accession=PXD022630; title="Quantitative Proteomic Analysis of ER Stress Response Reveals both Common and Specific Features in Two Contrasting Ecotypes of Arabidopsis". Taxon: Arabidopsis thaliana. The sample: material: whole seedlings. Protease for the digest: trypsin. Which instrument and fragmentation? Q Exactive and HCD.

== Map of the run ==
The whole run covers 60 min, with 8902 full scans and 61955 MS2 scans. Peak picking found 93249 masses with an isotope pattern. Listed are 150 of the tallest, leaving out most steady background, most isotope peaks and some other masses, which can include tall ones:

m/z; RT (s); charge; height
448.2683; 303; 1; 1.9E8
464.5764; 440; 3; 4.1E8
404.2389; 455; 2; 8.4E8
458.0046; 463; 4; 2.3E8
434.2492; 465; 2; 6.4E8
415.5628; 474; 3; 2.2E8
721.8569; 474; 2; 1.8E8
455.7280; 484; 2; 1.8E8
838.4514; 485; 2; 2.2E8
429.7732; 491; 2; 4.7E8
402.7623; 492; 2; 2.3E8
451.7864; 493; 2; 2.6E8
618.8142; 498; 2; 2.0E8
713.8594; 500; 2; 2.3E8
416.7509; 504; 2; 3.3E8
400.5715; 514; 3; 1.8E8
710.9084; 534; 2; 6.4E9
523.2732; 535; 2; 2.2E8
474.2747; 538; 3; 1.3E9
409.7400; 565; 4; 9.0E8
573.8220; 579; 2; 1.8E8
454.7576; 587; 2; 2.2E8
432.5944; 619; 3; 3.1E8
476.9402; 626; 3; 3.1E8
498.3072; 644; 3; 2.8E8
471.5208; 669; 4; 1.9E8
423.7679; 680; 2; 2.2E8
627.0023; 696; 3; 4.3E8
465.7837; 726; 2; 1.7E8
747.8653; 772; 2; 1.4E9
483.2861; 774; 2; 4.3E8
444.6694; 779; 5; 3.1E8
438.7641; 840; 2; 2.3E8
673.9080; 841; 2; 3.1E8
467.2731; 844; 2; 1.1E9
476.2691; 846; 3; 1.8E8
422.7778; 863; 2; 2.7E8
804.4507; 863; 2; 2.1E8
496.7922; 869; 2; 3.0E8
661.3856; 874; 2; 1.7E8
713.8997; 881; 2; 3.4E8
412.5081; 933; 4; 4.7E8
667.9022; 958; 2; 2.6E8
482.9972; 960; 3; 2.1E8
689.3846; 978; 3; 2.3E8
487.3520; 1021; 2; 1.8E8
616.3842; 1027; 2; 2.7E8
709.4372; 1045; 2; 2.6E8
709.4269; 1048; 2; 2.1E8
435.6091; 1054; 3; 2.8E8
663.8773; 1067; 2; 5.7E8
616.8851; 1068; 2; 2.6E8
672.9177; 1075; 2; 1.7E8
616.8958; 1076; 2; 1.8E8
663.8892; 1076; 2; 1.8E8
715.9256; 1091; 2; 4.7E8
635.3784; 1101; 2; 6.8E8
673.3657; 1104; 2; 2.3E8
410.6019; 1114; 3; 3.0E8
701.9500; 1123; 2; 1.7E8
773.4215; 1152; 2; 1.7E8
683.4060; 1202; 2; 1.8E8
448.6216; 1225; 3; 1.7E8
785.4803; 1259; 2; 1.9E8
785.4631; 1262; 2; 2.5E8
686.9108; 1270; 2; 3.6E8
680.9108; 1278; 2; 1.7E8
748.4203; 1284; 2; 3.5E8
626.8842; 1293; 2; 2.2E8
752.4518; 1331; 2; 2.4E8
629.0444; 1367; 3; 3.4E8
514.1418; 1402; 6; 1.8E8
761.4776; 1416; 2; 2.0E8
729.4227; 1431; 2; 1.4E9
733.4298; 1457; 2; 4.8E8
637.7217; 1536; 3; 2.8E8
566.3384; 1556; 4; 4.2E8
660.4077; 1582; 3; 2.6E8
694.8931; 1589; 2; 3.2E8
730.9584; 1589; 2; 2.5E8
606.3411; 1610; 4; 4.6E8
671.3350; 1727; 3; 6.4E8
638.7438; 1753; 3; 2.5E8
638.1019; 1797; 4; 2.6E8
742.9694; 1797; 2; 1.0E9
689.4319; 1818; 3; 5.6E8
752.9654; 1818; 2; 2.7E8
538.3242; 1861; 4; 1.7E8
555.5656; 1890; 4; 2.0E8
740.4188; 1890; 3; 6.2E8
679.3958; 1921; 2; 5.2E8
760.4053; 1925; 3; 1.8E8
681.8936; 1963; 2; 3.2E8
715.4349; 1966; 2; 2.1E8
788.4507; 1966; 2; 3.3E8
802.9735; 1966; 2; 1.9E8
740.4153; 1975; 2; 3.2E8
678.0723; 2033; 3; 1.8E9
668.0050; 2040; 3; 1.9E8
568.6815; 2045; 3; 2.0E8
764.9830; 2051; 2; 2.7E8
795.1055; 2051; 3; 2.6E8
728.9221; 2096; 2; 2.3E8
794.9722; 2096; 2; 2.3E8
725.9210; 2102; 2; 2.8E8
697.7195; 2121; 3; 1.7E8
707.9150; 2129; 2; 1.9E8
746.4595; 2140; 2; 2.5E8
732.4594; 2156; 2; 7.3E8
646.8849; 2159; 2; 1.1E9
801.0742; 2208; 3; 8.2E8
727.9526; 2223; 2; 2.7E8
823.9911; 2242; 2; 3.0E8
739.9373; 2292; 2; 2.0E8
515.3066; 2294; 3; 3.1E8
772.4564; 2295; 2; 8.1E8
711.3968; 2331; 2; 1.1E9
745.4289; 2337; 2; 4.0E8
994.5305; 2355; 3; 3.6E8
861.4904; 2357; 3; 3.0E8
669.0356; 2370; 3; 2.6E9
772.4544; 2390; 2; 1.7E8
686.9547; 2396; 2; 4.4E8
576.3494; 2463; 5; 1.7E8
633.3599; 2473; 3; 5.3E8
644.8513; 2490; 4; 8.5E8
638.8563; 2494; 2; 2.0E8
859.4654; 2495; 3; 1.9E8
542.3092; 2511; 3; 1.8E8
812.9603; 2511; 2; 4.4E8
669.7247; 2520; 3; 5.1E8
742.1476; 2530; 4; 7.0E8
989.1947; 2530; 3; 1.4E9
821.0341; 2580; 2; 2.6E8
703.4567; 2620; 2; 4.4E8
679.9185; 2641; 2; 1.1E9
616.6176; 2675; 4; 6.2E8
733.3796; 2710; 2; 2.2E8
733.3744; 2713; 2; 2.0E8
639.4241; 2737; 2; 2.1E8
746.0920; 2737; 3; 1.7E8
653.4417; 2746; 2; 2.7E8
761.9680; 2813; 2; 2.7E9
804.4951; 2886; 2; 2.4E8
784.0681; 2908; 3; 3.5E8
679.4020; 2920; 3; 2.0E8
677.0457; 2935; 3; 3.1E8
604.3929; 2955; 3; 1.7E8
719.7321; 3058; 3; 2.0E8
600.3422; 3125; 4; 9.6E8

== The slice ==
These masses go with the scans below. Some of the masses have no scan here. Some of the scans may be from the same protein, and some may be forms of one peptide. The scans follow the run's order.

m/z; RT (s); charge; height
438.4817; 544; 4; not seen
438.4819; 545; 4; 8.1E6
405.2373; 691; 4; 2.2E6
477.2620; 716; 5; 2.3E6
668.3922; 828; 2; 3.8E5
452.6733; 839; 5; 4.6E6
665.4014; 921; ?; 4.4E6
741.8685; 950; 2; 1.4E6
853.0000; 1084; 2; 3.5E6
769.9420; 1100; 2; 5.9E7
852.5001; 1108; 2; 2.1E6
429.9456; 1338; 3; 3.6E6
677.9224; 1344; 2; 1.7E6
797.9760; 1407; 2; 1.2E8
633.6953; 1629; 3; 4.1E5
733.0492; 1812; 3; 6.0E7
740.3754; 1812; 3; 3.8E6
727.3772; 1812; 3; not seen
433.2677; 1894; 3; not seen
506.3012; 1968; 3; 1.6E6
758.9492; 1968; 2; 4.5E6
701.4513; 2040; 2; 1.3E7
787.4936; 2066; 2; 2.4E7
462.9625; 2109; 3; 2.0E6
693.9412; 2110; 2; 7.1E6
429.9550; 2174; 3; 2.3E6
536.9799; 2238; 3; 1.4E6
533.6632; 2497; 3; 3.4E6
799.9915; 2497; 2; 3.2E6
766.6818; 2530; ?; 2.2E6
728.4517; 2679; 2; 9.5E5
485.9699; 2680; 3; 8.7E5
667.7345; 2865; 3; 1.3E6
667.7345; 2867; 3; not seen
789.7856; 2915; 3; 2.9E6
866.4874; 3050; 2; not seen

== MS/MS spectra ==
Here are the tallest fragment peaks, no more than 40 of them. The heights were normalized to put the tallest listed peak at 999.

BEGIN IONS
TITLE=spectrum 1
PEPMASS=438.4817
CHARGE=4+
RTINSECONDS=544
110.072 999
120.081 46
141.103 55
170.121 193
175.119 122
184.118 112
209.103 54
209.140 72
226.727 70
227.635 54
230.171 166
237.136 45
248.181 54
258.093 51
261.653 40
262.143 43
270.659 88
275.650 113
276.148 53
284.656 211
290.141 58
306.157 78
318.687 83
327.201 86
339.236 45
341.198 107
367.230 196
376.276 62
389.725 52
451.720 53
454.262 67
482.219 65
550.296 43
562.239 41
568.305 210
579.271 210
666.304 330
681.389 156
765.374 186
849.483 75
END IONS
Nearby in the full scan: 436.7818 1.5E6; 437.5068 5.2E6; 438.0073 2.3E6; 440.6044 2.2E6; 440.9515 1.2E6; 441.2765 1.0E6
Best candidate: (tmt)-HSNIPAHVSPC(cam)FR (90%)
Protein: Small ribosomal subunit protein uS17z (RPS11A, P16181) (or a close relative)
Annotation: 175.119: y1 | 482.219: y3 | 579.271: y4 | 290.141: y4++ | 666.304: y5 | 765.374: y6 | 451.720: y7++ | 367.230: b1 | 184.118: b1++ | 454.262: b2 | 227.635: b2++ | 568.305: b3 | 284.656: b3++ | 681.389: b4 | 341.198: b4++ | 389.725: b5++ | 849.483: b6 | 550.296: b3-H2O | 275.650: b3-H2O++ | 339.236: a1 | 209.103: int(AH) | 209.140: int(HV-CO) | 237.136: int(HV) | 258.093: int(PC(cam)) | 306.157: int(PAH) | 110.072: immonium H | 120.081: immonium F | 230.171: whole tag | 276.148: b3-H2O++ M+1

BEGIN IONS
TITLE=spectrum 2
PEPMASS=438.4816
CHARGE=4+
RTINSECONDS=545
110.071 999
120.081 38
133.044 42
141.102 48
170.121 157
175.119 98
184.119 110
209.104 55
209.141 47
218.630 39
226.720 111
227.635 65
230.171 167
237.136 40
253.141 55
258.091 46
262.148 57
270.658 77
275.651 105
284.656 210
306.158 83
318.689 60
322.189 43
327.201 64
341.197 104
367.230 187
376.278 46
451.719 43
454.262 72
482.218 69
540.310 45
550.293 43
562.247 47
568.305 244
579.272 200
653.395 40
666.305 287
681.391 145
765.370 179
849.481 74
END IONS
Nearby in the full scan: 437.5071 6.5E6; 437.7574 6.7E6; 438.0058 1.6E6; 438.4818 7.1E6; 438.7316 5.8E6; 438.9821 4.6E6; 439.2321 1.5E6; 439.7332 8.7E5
The same precursor as scan 1 and at about the same time. Shared peaks include scan 1's b4++, b6, y1, y3, y4, y5, y6 and y7++.
Best candidate: (tmt)-HSNIPAHVSPC(cam)FR (90%)
Protein: Small ribosomal subunit protein uS17z (RPS11A, P16181) (or a close relative)
Annotation: 175.119: y1 | 322.189: y2 | 482.218: y3 | 579.272: y4 | 666.305: y5 | 765.370: y6 | 451.719: y7++ | 367.230: b1 | 184.119: b1++ | 454.262: b2 | 227.635: b2++ | 568.305: b3 | 284.656: b3++ | 681.391: b4 | 341.197: b4++ | 849.481: b6 | 562.247: y4-NH3 | 218.630: b2-H2O++ | 550.293: b3-H2O | 275.651: b3-H2O++ | 540.310: a3 | 653.395: a4 | 209.104: int(AH) | 209.141: int(HV-CO) | 237.136: int(HV) | 258.091: int(PC(cam)) | 306.158: int(PAH) | 110.071: immonium H | 120.081: immonium F | 133.044: immonium C(cam) | 230.171: whole tag

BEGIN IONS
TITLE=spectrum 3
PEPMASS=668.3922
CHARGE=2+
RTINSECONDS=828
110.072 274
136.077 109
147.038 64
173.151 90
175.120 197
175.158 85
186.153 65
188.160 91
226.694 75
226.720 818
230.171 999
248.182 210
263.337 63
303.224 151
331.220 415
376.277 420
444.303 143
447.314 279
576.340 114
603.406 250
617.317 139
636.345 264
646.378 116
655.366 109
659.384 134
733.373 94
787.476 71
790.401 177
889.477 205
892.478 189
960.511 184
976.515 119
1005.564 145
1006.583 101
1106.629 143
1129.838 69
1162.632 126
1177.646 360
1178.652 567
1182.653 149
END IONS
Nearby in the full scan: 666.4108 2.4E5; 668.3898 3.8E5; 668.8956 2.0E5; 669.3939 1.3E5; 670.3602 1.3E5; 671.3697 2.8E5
Best candidate: (tmt)-TLC(cam)EGVAK(tmt) (99%)
Protein: Malate dehydrogenase 2, peroxisomal (PMDH2, Q9ZP05)
Annotation: 376.277: y1 | 447.314: y2 | 603.406: y4 | 892.478: y6 | 1005.564: y7 | 331.220: b1 | 444.303: b2 | 733.373: b4 | 790.401: b5 | 889.477: b6 | 960.511: b7 | 303.224: a1 | 576.340: a3 | 659.384: prec-H2O++ | 230.171: whole tag | 1006.583: y7 M+1

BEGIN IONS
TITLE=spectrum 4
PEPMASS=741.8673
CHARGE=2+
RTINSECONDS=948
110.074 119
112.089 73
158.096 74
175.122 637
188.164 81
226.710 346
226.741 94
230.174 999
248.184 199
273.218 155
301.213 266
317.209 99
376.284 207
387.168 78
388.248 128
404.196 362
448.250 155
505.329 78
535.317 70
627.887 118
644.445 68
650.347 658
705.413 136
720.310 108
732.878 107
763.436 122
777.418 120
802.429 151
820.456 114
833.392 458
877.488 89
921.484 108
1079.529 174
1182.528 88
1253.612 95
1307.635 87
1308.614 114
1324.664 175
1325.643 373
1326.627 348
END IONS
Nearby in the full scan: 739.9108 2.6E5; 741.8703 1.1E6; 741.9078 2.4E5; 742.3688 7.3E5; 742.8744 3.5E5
Best candidate: (tmt)-ASFDLGGSDNDR (99%)
Protein: Pentatricopeptide repeat (PPR) superfamily protein (AXX17_At1g57940, A0A178WJJ1)
Annotation: 175.122: y1 | 404.196: y3 | 720.310: y7 | 833.392: y8 | 1182.528: y11 | 301.213: b1 | 388.248: b2 | 535.317: b3 | 650.347: b4 | 763.436: b5 | 820.456: b6 | 877.488: b7 | 1079.529: b9 | 1308.614: b11 | 158.096: y1-NH3 | 387.168: y3-NH3 | 273.218: a1 | 112.089: immonium R-NH3 | 230.174: whole tag

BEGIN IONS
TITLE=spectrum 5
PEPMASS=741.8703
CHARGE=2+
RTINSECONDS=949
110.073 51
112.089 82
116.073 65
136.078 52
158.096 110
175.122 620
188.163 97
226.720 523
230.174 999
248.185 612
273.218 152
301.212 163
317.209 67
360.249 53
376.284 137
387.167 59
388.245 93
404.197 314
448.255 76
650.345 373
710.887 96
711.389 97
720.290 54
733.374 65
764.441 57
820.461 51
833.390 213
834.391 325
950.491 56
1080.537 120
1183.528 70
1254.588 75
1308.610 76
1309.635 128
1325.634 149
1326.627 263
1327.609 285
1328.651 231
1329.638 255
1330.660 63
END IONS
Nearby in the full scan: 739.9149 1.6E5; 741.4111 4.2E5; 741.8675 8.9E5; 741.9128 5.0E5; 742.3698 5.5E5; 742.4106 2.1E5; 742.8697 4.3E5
The same precursor as scan 4 and at about the same time. The peaks in common include that scan's b1, b2, b4, b6, b11, y1, y3 and y8.
Best candidate: (tmt)-ASFDLGGSDNDR (99%)
Protein: Pentatricopeptide repeat (PPR) superfamily protein (AXX17_At1g57940, A0A178WJJ1)
Annotation: 175.122: y1 | 404.197: y3 | 833.390: y8 | 301.212: b1 | 388.245: b2 | 650.345: b4 | 820.461: b6 | 1308.610: b11 | 158.096: y1-NH3 | 387.167: y3-NH3 | 273.218: a1 | 360.249: a2 | 112.089: immonium R-NH3 | 230.174: whole tag

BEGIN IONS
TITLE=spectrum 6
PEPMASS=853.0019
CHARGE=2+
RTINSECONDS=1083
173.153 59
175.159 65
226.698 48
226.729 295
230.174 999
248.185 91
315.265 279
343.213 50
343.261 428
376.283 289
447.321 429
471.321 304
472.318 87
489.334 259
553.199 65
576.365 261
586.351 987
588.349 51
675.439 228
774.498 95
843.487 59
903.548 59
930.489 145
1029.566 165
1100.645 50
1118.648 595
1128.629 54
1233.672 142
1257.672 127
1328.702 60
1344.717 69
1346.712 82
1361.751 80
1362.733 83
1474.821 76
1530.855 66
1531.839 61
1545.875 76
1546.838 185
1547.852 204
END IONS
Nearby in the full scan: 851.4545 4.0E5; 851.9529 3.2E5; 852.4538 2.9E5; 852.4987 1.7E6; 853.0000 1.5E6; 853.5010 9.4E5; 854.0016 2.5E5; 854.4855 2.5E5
Best candidate: (tmt)-IQN(deam)GGTEVVEAK(tmt) selected as M+1 (90%)
Protein: Malate dehydrogenase 2, peroxisomal (PMDH2, Q9ZP05) (or a close relative)
Annotation: 376.283: y1 | 447.321: y2 | 576.365: y3 | 675.439: y4 | 774.498: y5 | 903.548: y6 | 1118.648: y9 | 1233.672: y10 | 343.261: b1 | 471.321: b2 | 586.351: b3 | 930.489: b7 | 1029.566: b8 | 1128.629: b9 | 1257.672: b10 | 1328.702: b11 | 1100.645: y9-H2O | 1344.717: y11-NH3 | 315.265: a1 | 843.487: prec-H2O++ | 230.174: whole tag | 472.318: b2 M+1

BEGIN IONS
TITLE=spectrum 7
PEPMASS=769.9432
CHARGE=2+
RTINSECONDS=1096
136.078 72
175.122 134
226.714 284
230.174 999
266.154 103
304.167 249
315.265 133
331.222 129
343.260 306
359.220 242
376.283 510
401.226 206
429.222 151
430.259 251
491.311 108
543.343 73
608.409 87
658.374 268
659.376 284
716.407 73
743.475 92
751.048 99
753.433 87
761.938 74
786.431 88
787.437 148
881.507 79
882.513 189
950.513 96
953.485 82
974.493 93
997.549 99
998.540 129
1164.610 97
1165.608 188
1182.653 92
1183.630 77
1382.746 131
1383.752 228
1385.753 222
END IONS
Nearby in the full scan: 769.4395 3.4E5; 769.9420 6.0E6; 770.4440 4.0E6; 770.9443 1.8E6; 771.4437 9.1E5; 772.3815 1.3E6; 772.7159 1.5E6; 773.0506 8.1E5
Best candidate: (tmt)-EAIDGAYVDK(tmt) (99%)
Protein: Small ribosomal subunit protein uS17z (RPS11A, P16181)
Annotation: 376.283: y1 | 491.311: y2 | 881.507: y6 | 359.220: b1 | 430.259: b2 | 543.343: b3 | 658.374: b4 | 786.431: b6 | 331.222: a1 | 136.078: immonium Y | 230.174: whole tag

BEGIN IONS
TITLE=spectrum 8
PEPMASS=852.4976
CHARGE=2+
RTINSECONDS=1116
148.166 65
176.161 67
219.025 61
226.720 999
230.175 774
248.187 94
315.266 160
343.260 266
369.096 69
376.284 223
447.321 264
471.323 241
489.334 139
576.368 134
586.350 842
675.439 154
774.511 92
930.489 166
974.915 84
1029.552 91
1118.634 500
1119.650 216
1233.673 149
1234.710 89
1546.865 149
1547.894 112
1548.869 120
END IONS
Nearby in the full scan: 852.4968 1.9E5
Best candidate: (tmt)-IQN(deam)GGTEVVEAK(tmt) (99%)
Protein: Malate dehydrogenase 2, peroxisomal (PMDH2, Q9ZP05) (or a close relative)
Annotation: 376.284: y1 | 447.321: y2 | 576.368: y3 | 675.439: y4 | 774.511: y5 | 1118.634: y9 | 1233.673: y10 | 343.260: b1 | 471.323: b2 | 586.350: b3 | 930.489: b7 | 1029.552: b8 | 315.266: a1 | 230.175: whole tag | 1119.650: y9 M+1

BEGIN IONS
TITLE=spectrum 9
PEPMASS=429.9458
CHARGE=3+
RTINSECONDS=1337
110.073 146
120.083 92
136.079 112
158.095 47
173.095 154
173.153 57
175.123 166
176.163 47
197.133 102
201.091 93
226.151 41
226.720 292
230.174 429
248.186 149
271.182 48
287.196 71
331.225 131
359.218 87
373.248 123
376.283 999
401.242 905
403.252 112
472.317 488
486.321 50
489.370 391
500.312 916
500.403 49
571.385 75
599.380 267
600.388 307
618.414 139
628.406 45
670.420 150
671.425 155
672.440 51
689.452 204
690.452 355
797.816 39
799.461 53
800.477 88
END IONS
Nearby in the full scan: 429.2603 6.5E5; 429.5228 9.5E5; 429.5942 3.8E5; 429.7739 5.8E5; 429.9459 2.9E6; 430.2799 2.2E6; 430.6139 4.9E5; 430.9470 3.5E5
Best candidate: (tmt)-GNVVAELK(tmt) (99%)
Protein: Asparagine--tRNA ligase, cytoplasmic 1 (SYNC1, Q9SW96)
Annotation: 376.283: y1 | 489.370: y2 | 618.414: y3 | 689.452: y4 | 287.196: b1 | 401.242: b2 | 500.312: b3 | 599.380: b4 | 670.420: b5 | 799.461: b6 | 373.248: a2 | 472.317: a3 | 571.385: a4 | 173.095: int(AE-CO) | 201.091: int(AE) | 230.174: whole tag

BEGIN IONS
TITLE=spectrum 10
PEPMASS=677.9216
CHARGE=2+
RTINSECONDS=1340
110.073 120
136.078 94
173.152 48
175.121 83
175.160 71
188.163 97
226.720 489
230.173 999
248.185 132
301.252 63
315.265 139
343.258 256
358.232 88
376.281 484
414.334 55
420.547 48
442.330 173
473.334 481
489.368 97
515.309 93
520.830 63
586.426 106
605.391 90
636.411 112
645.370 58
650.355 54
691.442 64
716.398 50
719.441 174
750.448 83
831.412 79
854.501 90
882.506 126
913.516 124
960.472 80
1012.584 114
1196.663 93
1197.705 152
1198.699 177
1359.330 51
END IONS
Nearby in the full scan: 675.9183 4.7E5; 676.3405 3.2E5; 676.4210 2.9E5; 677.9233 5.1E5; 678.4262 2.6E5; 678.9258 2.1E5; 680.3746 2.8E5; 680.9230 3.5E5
Best candidate: (tmt)-IVYNYPK(tmt) (99%)
Protein: Asparagine--tRNA ligase, cytoplasmic 1 (SYNC1, Q9SW96) (or a close relative)
Annotation: 376.281: y1 | 473.334: y2 | 750.448: y4 | 913.516: y5 | 1012.584: y6 | 343.258: b1 | 442.330: b2 | 605.391: b3 | 719.441: b4 | 882.506: b5 | 315.265: a1 | 414.334: a2 | 691.442: a4 | 854.501: a5 | 136.078: immonium Y | 230.173: whole tag

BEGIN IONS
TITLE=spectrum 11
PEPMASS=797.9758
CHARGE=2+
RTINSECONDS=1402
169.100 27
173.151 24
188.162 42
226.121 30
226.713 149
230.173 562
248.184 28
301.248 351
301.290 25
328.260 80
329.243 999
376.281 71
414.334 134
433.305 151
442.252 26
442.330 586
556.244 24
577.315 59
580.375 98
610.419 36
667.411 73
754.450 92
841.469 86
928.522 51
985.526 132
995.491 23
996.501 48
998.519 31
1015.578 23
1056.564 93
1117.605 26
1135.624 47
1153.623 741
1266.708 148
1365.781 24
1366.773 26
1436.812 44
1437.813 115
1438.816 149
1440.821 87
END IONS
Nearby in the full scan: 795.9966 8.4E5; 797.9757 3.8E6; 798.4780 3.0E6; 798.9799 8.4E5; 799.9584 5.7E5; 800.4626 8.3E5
Best candidate: (tmt)-VIPAGSSSSFGK(tmt) (99%)
Protein: Small ribosomal subunit protein uS17z (RPS11A, P16181)
Annotation: 376.281: y1 | 433.305: y2 | 580.375: y3 | 667.411: y4 | 841.469: y6 | 985.526: y8 | 1056.564: y9 | 1153.623: y10 | 577.315: y10++ | 1266.708: y11 | 329.243: b1 | 442.330: b2 | 610.419: b4 | 1015.578: b9 | 1135.624: y10-H2O | 301.248: a1 | 414.334: a2 | 169.100: int(PA) | 226.121: int(PAG) | 230.173: whole tag

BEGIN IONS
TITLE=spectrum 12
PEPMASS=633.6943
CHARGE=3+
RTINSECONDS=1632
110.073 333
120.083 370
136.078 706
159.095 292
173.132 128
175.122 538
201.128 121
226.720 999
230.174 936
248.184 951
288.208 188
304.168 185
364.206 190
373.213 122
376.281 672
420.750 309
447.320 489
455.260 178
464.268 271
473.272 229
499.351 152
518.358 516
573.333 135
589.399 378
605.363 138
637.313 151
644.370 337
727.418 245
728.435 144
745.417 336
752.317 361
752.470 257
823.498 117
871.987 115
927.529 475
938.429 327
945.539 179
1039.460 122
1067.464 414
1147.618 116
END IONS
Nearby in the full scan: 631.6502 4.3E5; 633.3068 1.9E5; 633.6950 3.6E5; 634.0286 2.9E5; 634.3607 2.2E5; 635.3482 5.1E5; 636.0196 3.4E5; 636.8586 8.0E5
Best candidate: (tmt)-AGAGSATLSMAYAAAK(tmt) (99%)
Protein: Malate dehydrogenase 2, peroxisomal (PMDH2, Q9ZP05)
Annotation: 376.281: y1 | 447.320: y2 | 518.358: y3 | 589.399: y4 | 752.470: y5 | 823.498: y6 | 573.333: b5 | 644.370: b6 | 745.417: b7 | 945.539: b9 | 1147.618: b11 | 727.418: b7-H2O | 927.529: b9-H2O | 373.213: int(SATL) | 136.078: immonium Y | 230.174: whole tag

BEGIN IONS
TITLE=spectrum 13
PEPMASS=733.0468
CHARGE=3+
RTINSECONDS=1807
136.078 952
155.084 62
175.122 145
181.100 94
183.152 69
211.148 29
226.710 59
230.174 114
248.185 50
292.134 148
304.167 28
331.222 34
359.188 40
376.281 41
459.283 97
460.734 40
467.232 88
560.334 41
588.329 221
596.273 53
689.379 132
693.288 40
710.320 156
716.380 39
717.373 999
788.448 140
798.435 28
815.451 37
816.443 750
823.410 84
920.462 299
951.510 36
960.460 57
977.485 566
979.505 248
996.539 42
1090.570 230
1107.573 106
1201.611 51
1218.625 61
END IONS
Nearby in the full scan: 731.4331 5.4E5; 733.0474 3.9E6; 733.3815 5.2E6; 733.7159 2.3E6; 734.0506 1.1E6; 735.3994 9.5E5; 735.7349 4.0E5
Best candidate: (tmt)-TGAEEVYQLGPLNEYER (99%)
Protein: Malate dehydrogenase 2, peroxisomal (PMDH2, Q9ZP05)
Annotation: 175.122: y1 | 304.167: y2 | 467.232: y3 | 596.273: y4 | 710.320: y5 | 823.410: y6 | 920.462: y7 | 460.734: y7++ | 977.485: y8 | 1090.570: y9 | 1218.625: y10 | 331.222: b1 | 459.283: b3 | 588.329: b4 | 717.373: b5 | 816.443: b6 | 979.505: b7 | 1107.573: b8 | 693.288: y5-NH3 | 960.460: y8-NH3 | 1201.611: y10-NH3 | 798.435: b6-H2O | 560.334: a4 | 689.379: a5 | 788.448: a6 | 951.510: a7 | 155.084: int(GP) | 183.152: int(PL-CO) | 211.148: int(PL) | 292.134: int(YQ) | 136.078: immonium Y | 230.174: whole tag

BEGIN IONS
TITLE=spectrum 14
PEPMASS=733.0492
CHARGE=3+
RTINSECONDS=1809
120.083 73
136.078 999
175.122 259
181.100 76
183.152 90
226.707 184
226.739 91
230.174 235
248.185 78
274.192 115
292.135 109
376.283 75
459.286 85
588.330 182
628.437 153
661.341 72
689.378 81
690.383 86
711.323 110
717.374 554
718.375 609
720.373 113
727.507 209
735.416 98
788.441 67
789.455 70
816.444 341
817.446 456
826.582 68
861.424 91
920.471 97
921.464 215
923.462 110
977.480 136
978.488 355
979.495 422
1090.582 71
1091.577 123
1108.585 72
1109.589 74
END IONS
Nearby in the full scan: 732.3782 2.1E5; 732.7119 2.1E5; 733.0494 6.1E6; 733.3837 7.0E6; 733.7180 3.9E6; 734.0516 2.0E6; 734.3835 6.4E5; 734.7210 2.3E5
The same precursor as scan 13 and at about the same time. Shared peaks include that scan's b4, b5, b6, b7, y1, y7, y8 and y9.
Best candidate: (tmt)-TGAEEVYQLGPLNEYER (99%)
Protein: Malate dehydrogenase 2, peroxisomal (PMDH2, Q9ZP05)
Annotation: 175.122: y1 | 920.471: y7 | 977.480: y8 | 1090.582: y9 | 459.286: b3 | 588.330: b4 | 717.374: b5 | 816.444: b6 | 979.495: b7 | 861.424: y14-NH3++ | 689.378: a5 | 788.441: a6 | 292.135: int(YQ) | 136.078: immonium Y | 230.174: whole tag

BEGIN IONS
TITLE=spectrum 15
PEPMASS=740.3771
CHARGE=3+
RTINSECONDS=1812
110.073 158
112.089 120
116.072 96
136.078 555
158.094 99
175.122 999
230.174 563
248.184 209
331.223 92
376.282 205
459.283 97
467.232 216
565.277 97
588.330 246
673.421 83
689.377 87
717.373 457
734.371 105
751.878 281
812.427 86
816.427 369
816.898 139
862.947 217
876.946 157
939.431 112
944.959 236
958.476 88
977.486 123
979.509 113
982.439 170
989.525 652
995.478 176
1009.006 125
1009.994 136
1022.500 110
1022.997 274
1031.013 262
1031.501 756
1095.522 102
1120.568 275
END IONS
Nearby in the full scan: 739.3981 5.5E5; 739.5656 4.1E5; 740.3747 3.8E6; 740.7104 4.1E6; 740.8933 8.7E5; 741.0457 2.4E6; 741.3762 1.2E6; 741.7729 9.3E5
Best candidate: not identified

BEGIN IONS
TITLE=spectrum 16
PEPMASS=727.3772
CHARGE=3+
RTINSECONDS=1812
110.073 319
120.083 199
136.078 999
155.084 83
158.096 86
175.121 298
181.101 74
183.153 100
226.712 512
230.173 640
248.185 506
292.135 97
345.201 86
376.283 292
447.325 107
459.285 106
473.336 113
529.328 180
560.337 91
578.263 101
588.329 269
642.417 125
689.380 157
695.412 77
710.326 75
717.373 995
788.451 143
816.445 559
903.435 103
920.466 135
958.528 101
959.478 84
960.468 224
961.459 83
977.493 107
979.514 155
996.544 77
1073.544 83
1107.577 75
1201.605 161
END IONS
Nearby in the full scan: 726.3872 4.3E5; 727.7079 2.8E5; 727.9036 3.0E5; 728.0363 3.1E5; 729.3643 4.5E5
Best candidate: no confident match

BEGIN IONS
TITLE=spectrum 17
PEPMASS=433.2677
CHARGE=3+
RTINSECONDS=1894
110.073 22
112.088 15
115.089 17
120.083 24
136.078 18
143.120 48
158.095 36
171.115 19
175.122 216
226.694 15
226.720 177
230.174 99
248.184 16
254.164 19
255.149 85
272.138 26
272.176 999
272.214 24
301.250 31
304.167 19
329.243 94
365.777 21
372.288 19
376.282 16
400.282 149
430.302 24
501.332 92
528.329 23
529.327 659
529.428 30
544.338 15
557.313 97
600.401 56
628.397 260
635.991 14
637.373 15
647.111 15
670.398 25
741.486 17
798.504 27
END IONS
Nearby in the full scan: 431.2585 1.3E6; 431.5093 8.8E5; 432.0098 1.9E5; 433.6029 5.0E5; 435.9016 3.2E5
Best candidate: (tmt)-VAEVLGLDPR (99%)
Protein: Malate dehydrogenase 2, peroxisomal (PMDH2, Q9ZP05)
Annotation: 175.122: y1 | 272.176: y2 | 557.313: y5 | 670.398: y6 | 329.243: b1 | 400.282: b2 | 529.327: b3 | 628.397: b4 | 741.486: b5 | 798.504: b6 | 158.095: y1-NH3 | 254.164: y2-H2O | 255.149: y2-NH3 | 301.250: a1 | 372.288: a2 | 501.332: a3 | 600.401: a4 | 143.120: int(LG-CO) | 171.115: int(LG) | 112.088: immonium R-NH3 | 230.174: whole tag

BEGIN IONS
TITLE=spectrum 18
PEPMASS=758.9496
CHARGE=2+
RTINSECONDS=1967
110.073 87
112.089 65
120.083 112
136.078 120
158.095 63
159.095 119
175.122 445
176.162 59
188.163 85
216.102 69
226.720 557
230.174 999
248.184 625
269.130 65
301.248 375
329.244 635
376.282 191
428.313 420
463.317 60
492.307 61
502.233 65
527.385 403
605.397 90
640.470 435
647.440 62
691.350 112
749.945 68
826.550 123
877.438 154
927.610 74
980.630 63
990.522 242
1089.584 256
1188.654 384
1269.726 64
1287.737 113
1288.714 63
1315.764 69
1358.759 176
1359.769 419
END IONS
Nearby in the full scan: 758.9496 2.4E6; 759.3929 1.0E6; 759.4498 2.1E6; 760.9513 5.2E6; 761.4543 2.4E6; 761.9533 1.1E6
Best candidate: (tmt)-VVVLWTANTER (99%)
Protein: Inositol-3-phosphate synthase isozyme 1 (IPS1, P42801) (or a close relative)
Annotation: 175.122: y1 | 691.350: y6 | 877.438: y7 | 990.522: y8 | 1089.584: y9 | 1188.654: y10 | 329.244: b1 | 428.313: b2 | 527.385: b3 | 640.470: b4 | 826.550: b5 | 927.610: b6 | 158.095: y1-NH3 | 502.233: y4-NH3 | 980.630: b7-H2O | 301.248: a1 | 749.945: prec-H2O++ | 216.102: int(NT) | 112.089: immonium R-NH3 | 159.095: immonium W | 230.174: whole tag

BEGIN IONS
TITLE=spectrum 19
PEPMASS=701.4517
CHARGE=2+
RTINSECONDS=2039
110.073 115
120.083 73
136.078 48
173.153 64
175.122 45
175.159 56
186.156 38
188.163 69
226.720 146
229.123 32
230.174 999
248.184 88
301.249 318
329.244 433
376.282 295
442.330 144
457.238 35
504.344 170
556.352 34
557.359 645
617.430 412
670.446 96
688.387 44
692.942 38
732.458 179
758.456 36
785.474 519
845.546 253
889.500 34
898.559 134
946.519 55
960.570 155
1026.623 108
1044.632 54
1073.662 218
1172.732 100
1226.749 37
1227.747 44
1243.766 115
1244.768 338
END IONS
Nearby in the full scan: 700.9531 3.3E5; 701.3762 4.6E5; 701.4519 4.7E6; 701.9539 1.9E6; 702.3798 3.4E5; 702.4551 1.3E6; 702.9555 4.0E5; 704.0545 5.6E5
Best candidate: (tmt)-VLDIDLQK(tmt) (99%)
Protein: Inositol-3-phosphate synthase isozyme 1 (IPS1, P42801) (or a close relative)
Annotation: 376.282: y1 | 504.344: y2 | 617.430: y3 | 732.458: y4 | 845.546: y5 | 960.570: y6 | 1073.662: y7 | 329.244: b1 | 442.330: b2 | 557.359: b3 | 670.446: b4 | 785.474: b5 | 898.559: b6 | 1026.623: b7 | 301.249: a1 | 692.942: prec-NH3++ | 229.123: int(LD) | 457.238: int(LDID) | 230.174: whole tag

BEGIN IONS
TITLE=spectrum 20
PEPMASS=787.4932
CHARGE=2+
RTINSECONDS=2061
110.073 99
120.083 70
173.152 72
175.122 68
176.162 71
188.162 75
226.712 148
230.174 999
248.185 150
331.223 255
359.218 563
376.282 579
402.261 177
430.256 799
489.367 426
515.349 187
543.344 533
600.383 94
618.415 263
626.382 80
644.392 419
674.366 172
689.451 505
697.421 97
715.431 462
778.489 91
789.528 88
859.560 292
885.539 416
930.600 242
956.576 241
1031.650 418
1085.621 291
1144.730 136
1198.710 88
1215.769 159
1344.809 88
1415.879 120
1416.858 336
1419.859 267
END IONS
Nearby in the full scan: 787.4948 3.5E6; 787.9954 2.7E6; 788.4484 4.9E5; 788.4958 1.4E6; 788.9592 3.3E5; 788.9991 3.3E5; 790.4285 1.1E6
Best candidate: (tmt)-EAITAAVAELK(tmt) (99%)
Protein: Asparagine--tRNA ligase, cytoplasmic 1 (SYNC1, Q9SW96)
Annotation: 376.282: y1 | 489.367: y2 | 618.415: y3 | 689.451: y4 | 859.560: y6 | 930.600: y7 | 1031.650: y8 | 1144.730: y9 | 1215.769: y10 | 359.218: b1 | 430.256: b2 | 543.344: b3 | 644.392: b4 | 715.431: b5 | 885.539: b7 | 956.576: b8 | 1085.621: b9 | 1198.710: b10 | 626.382: b4-H2O | 697.421: b5-H2O | 331.223: a1 | 402.261: a2 | 515.349: a3 | 778.489: prec-H2O++ | 230.174: whole tag

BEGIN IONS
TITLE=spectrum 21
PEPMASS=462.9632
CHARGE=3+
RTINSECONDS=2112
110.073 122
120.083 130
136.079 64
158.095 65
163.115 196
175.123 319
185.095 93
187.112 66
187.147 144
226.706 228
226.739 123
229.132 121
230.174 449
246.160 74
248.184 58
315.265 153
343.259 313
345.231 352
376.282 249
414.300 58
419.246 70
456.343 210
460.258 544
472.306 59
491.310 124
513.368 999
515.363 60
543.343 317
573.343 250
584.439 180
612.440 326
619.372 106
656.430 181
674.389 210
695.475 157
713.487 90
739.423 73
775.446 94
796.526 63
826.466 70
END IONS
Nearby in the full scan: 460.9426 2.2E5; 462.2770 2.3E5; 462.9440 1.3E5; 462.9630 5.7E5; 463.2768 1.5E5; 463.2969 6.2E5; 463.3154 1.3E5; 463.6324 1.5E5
Best candidate: (tmt)-LLGVTTLDVAR (99%)
Protein: Malate dehydrogenase 2, peroxisomal (PMDH2, Q9ZP05)
Annotation: 175.123: y1 | 246.160: y2 | 345.231: y3 | 460.258: y4 | 573.343: y5 | 674.389: y6 | 775.446: y7 | 343.259: b1 | 456.343: b2 | 513.368: b3 | 612.440: b4 | 713.487: b5 | 158.095: y1-NH3 | 229.132: y2-NH3 | 695.475: b5-H2O | 796.526: b6-H2O | 315.265: a1 | 584.439: a4 | 230.174: whole tag

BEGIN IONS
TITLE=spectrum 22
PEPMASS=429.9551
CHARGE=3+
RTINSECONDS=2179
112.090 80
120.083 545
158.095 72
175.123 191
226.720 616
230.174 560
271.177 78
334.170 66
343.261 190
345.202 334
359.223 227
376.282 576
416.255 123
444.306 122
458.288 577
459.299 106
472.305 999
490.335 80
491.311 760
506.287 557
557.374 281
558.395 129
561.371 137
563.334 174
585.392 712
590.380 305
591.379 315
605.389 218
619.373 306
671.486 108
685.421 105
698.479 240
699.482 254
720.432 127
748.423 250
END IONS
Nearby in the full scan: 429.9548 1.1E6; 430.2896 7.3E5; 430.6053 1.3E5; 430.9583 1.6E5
Best candidate: unidentified

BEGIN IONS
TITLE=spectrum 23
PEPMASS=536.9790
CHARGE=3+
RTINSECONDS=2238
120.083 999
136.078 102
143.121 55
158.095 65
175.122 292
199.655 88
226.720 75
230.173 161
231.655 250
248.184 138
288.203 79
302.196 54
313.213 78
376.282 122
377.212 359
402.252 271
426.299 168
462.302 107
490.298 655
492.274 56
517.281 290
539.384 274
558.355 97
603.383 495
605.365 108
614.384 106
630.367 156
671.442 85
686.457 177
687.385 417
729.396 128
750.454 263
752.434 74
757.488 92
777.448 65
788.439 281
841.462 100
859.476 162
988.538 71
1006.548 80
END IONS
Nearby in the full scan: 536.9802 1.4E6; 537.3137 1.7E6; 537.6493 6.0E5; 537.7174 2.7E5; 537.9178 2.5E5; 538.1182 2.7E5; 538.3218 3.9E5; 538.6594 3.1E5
Best candidate: (tmt)-M(ox)ILFATGLDNIR (99%)
Protein: Asparagine--tRNA ligase, cytoplasmic 1 (SYNC1, Q9SW96)
Annotation: 175.122: y1 | 402.252: y3 | 517.281: y4 | 630.367: y5 | 687.385: y6 | 788.439: y7 | 859.476: y8 | 1006.548: y9 | 377.212: b1 | 490.298: b2 | 603.383: b3 | 750.454: b4 | 158.095: y1-NH3 | 841.462: y8-H2O | 988.538: y9-H2O | 426.299: b2-CH4SO | 539.384: b3-CH4SO | 686.457: b4-CH4SO | 757.488: b5-CH4SO | 462.302: a2 | 120.083: immonium F | 230.173: whole tag

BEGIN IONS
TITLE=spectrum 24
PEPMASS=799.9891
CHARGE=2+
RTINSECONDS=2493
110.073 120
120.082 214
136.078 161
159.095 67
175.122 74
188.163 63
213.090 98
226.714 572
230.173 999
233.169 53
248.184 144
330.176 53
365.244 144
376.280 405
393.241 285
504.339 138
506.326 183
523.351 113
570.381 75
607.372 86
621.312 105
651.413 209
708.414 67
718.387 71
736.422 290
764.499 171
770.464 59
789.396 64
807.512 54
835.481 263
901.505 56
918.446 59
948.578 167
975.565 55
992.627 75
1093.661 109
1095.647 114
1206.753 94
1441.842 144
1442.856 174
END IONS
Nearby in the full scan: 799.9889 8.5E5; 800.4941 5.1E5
Best candidate: (tmt)-YLTEVLFQK(tmt) (99%)
Protein: Asparagine--tRNA ligase, cytoplasmic 1 (SYNC1, Q9SW96)
Annotation: 376.280: y1 | 504.339: y2 | 651.413: y3 | 764.499: y4 | 992.627: y6 | 1093.661: y7 | 1206.753: y8 | 393.241: b1 | 506.326: b2 | 607.372: b3 | 736.422: b4 | 835.481: b5 | 948.578: b6 | 1095.647: b7 | 365.244: a1 | 330.176: int(TEV) | 120.082: immonium F | 136.078: immonium Y | 230.173: whole tag

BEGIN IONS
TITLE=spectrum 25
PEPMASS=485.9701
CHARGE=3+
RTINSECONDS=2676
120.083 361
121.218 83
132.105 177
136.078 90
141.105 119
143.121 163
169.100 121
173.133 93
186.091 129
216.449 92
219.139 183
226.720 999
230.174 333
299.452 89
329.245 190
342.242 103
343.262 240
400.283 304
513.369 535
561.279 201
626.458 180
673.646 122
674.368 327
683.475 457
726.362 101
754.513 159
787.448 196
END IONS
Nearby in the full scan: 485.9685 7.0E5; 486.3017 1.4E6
Best candidate: (tmt)-VAILGAAGGIGQSL (99%)
Protein: Malate dehydrogenase 2, peroxisomal (PMDH2, Q9ZP05)
Annotation: 132.105: y1 | 219.139: y2 | 329.245: b1 | 400.283: b2 | 513.369: b3 | 626.458: b4 | 683.475: b5 | 754.513: b6 | 186.091: int(AGG) | 230.174: whole tag

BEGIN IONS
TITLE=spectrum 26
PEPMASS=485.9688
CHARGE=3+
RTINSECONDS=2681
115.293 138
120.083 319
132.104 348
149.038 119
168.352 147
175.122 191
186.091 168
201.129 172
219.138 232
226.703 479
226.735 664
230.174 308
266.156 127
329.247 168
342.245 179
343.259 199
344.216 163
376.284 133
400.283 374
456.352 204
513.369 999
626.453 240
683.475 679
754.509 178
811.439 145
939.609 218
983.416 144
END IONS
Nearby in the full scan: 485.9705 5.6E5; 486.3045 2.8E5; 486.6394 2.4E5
The same precursor as scan 25 and at about the same time. Recurring here: scan 25's b1, b2, b3, b4, b5, b6, y1 and y2.
Best candidate: (tmt)-VAILGAAGGIGQSL (99%)
Protein: Malate dehydrogenase 2, peroxisomal (PMDH2, Q9ZP05)
Annotation: 132.104: y1 | 219.138: y2 | 329.247: b1 | 400.283: b2 | 513.369: b3 | 626.453: b4 | 683.475: b5 | 754.509: b6 | 939.609: b9 | 201.129: y2-H2O | 186.091: int(GQ) | 230.174: whole tag

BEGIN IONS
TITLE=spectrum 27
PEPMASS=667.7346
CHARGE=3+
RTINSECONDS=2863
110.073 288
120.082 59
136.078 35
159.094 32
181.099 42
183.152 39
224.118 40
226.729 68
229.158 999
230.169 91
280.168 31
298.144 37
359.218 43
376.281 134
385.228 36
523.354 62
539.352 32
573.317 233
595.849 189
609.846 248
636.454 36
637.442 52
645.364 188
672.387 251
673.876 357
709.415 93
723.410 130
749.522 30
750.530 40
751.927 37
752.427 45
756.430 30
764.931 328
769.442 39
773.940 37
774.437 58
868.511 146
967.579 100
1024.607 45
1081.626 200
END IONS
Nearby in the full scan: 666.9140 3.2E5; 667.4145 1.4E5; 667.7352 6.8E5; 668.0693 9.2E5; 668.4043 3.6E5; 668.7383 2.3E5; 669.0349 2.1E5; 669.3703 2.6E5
Best candidate: (tmt)-EVDVPVVGGHAGVTILPL (99%)
Protein: Malate dehydrogenase 2, peroxisomal (PMDH2, Q9ZP05)
Annotation: 229.158: y2 | 359.218: b1 | 573.317: b3 | 672.387: b4 | 769.442: b5 | 868.511: b6 | 967.579: b7 | 1024.607: b8 | 1081.626: b9 | 609.846: b10++ | 645.364: b11++ | 673.876: b12++ | 723.410: b13++ | 773.940: b14++ | 637.442: y6-H2O | 764.931: b14-H2O++ | 110.073: immonium H | 774.437: b14++ M+1

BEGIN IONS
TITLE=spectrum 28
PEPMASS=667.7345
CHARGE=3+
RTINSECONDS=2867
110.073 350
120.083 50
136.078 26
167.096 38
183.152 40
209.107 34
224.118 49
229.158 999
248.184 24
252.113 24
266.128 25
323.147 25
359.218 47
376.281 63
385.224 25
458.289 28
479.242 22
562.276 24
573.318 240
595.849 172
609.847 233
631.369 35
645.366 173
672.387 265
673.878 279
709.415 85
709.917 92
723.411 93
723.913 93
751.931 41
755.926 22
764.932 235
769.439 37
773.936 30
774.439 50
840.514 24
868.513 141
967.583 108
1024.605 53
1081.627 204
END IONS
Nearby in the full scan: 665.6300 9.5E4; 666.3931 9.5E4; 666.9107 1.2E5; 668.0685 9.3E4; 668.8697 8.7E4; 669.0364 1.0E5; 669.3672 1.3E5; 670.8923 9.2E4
The same precursor as scan 27 and at about the same time. The peaks in common include that scan's b8, b9, b10++, b11++, b12++, b13++, b14++ and y2.
Best candidate: (tmt)-EVDVPVVGGHAGVTILPL (99%)
Protein: Malate dehydrogenase 2, peroxisomal (PMDH2, Q9ZP05)
Annotation: 229.158: y2 | 359.218: b1 | 458.289: b2 | 573.318: b3 | 672.387: b4 | 769.439: b5 | 868.513: b6 | 967.583: b7 | 1024.605: b8 | 1081.627: b9 | 609.847: b10++ | 645.366: b11++ | 673.878: b12++ | 723.411: b13++ | 773.936: b14++ | 764.932: b14-H2O++ | 840.514: a6 | 209.107: int(HA) | 252.113: int(GGH) | 266.128: int(GHA) | 323.147: int(GGHA) | 110.073: immonium H | 723.913: b13++ M+1 | 774.439: b14++ M+1

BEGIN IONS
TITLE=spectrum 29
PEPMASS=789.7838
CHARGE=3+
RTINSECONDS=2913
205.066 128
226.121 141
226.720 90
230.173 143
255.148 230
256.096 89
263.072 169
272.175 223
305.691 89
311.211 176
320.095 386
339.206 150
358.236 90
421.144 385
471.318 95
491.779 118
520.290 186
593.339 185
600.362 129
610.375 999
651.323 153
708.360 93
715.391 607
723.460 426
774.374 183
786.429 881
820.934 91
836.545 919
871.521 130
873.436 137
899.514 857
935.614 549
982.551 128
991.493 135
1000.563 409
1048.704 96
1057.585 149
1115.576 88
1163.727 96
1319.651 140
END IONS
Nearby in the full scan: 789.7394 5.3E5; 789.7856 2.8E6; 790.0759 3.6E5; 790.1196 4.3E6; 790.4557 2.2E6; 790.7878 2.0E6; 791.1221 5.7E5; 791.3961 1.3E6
Best candidate: (tmt)-QLEDALTGM(ox)DLVIIPAGIPR (99%)
Protein: Malate dehydrogenase 2, peroxisomal (PMDH2, Q9ZP05)
Annotation: 272.175: y2 | 610.375: y6 | 305.691: y6++ | 723.460: y7 | 836.545: y8 | 935.614: y9 | 1048.704: y10 | 1163.727: y11 | 358.236: b1 | 471.318: b2 | 600.362: b3 | 715.391: b4 | 786.429: b5 | 899.514: b6 | 1000.563: b7 | 1057.585: b8 | 1319.651: b10 | 255.148: y2-NH3 | 982.551: b7-H2O | 871.521: a6 | 205.066: int(GM(ox)) | 226.121: int(PAG) | 263.072: int(M(ox)D) | 320.095: int(GM(ox)D) | 339.206: int(IPAG) | 421.144: int(TGM(ox)D) | 230.173: whole tag

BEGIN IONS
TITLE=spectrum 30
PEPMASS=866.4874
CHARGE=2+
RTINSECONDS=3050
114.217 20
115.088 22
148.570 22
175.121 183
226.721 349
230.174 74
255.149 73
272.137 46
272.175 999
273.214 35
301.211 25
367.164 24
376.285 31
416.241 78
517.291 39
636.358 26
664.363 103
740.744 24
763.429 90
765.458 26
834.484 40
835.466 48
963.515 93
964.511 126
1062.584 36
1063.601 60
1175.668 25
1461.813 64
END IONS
Relative to scan 17, the neutral mass is about 434.18 Da heavier. Recurring here: scan 17's y1 and y2. Shifted by that mass: that scan's b1 to 763.429 (b5 here), b3 to 963.515 (b7 here), b4 to 1062.584 (b8 here), b5 to 1175.668 (b9 here).
Best candidate: (tmt)-AN(deam)TFVAEVLGLDPR (99%)
Protein: Malate dehydrogenase 2, peroxisomal (PMDH2, Q9ZP05)
Annotation: 175.121: y1 | 272.175: y2 | 301.211: b1 | 416.241: b2 | 517.291: b3 | 664.363: b4 | 763.429: b5 | 963.515: b7 | 1062.584: b8 | 1175.668: b9 | 255.149: y2-NH3 | 273.214: a1 | 636.358: a4 | 230.174: whole tag

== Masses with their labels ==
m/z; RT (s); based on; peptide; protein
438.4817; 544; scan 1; (tmt)-HSNIPAHVSPC(cam)FR; RPS11A (or a close relative)
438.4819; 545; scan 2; (tmt)-HSNIPAHVSPC(cam)FR; RPS11A (or a close relative)
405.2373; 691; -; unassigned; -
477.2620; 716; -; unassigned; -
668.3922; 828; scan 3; (tmt)-TLC(cam)EGVAK(tmt); PMDH2
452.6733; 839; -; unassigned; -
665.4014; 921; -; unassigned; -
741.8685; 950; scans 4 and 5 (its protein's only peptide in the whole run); (tmt)-ASFDLGGSDNDR; Pentatricopeptide repeat (PPR) superfamily protein (A0A178WJJ1) (rests on one peptide)
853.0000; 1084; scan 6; (tmt)-IQN(deam)GGTEVVEAK(tmt) selected as M+1; PMDH2 (or a close relative)
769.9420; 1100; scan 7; (tmt)-EAIDGAYVDK(tmt); RPS11A
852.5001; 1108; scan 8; (tmt)-IQN(deam)GGTEVVEAK(tmt); PMDH2 (or a close relative)
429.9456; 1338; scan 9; (tmt)-GNVVAELK(tmt); SYNC1
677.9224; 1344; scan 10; (tmt)-IVYNYPK(tmt); SYNC1 (or a close relative)
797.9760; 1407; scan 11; (tmt)-VIPAGSSSSFGK(tmt); RPS11A
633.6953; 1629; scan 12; (tmt)-AGAGSATLSMAYAAAK(tmt); PMDH2
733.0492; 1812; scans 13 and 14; (tmt)-TGAEEVYQLGPLNEYER; PMDH2
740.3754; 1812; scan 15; unassigned; -
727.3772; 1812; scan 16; unassigned; -
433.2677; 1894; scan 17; (tmt)-VAEVLGLDPR; PMDH2
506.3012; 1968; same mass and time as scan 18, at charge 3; (tmt)-VVVLWTANTER; IPS1 (or a close relative)
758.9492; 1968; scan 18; (tmt)-VVVLWTANTER; IPS1 (or a close relative)
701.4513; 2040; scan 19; (tmt)-VLDIDLQK(tmt); IPS1 (or a close relative)
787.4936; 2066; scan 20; (tmt)-EAITAAVAELK(tmt); SYNC1
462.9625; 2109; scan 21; (tmt)-LLGVTTLDVAR; PMDH2
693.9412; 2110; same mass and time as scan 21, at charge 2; (tmt)-LLGVTTLDVAR; PMDH2
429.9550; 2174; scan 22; unassigned; -
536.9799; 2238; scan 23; (tmt)-M(ox)ILFATGLDNIR; SYNC1
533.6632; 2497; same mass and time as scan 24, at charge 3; (tmt)-YLTEVLFQK(tmt); SYNC1
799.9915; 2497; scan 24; (tmt)-YLTEVLFQK(tmt); SYNC1
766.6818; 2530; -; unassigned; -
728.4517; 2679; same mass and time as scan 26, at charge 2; (tmt)-VAILGAAGGIGQSL; PMDH2
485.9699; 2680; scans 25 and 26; (tmt)-VAILGAAGGIGQSL; PMDH2
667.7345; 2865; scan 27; (tmt)-EVDVPVVGGHAGVTILPL; PMDH2
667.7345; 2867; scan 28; (tmt)-EVDVPVVGGHAGVTILPL; PMDH2
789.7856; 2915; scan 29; (tmt)-QLEDALTGM(ox)DLVIIPAGIPR; PMDH2
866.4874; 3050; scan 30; (tmt)-AN(deam)TFVAEVLGLDPR; PMDH2

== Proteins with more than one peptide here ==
- Scans 1, 2, 7 and 11: 3 peptides of Small ribosomal subunit protein uS17z (RPS11A, P16181). These scans cover residues 48-57, 105-117 and 143-154 of its 160 residues. 1 of the peptides could also come from a close relative.
- Scans 3, 6, 8, 12, 13, 14, 17, 21, 25, 26, 27, 28, 29 and 30: 10 peptides of Malate dehydrogenase 2, peroxisomal (PMDH2, Q9ZP05). These scans cover residues 45-58, 103-122, 141-148, 184-226, 248-275 and 315-331 of its 354 residues. 1 of the peptides could also come from a close relative.
- Scans 9, 10, 20, 23 and 24: 5 peptides of Asparagine--tRNA ligase, cytoplasmic 1 (SYNC1, Q9SW96). These scans cover residues 248-255, 262-272, 450-458, 461-467 and 547-558 of its 572 residues. 1 of the peptides could also come from a close relative.
- Scans 18 and 19: 2 peptides of Inositol-3-phosphate synthase isozyme 1 (IPS1, P42801). These scans cover residues 159-166 and 226-236 of its 511 residues. Each could also come from a close relative.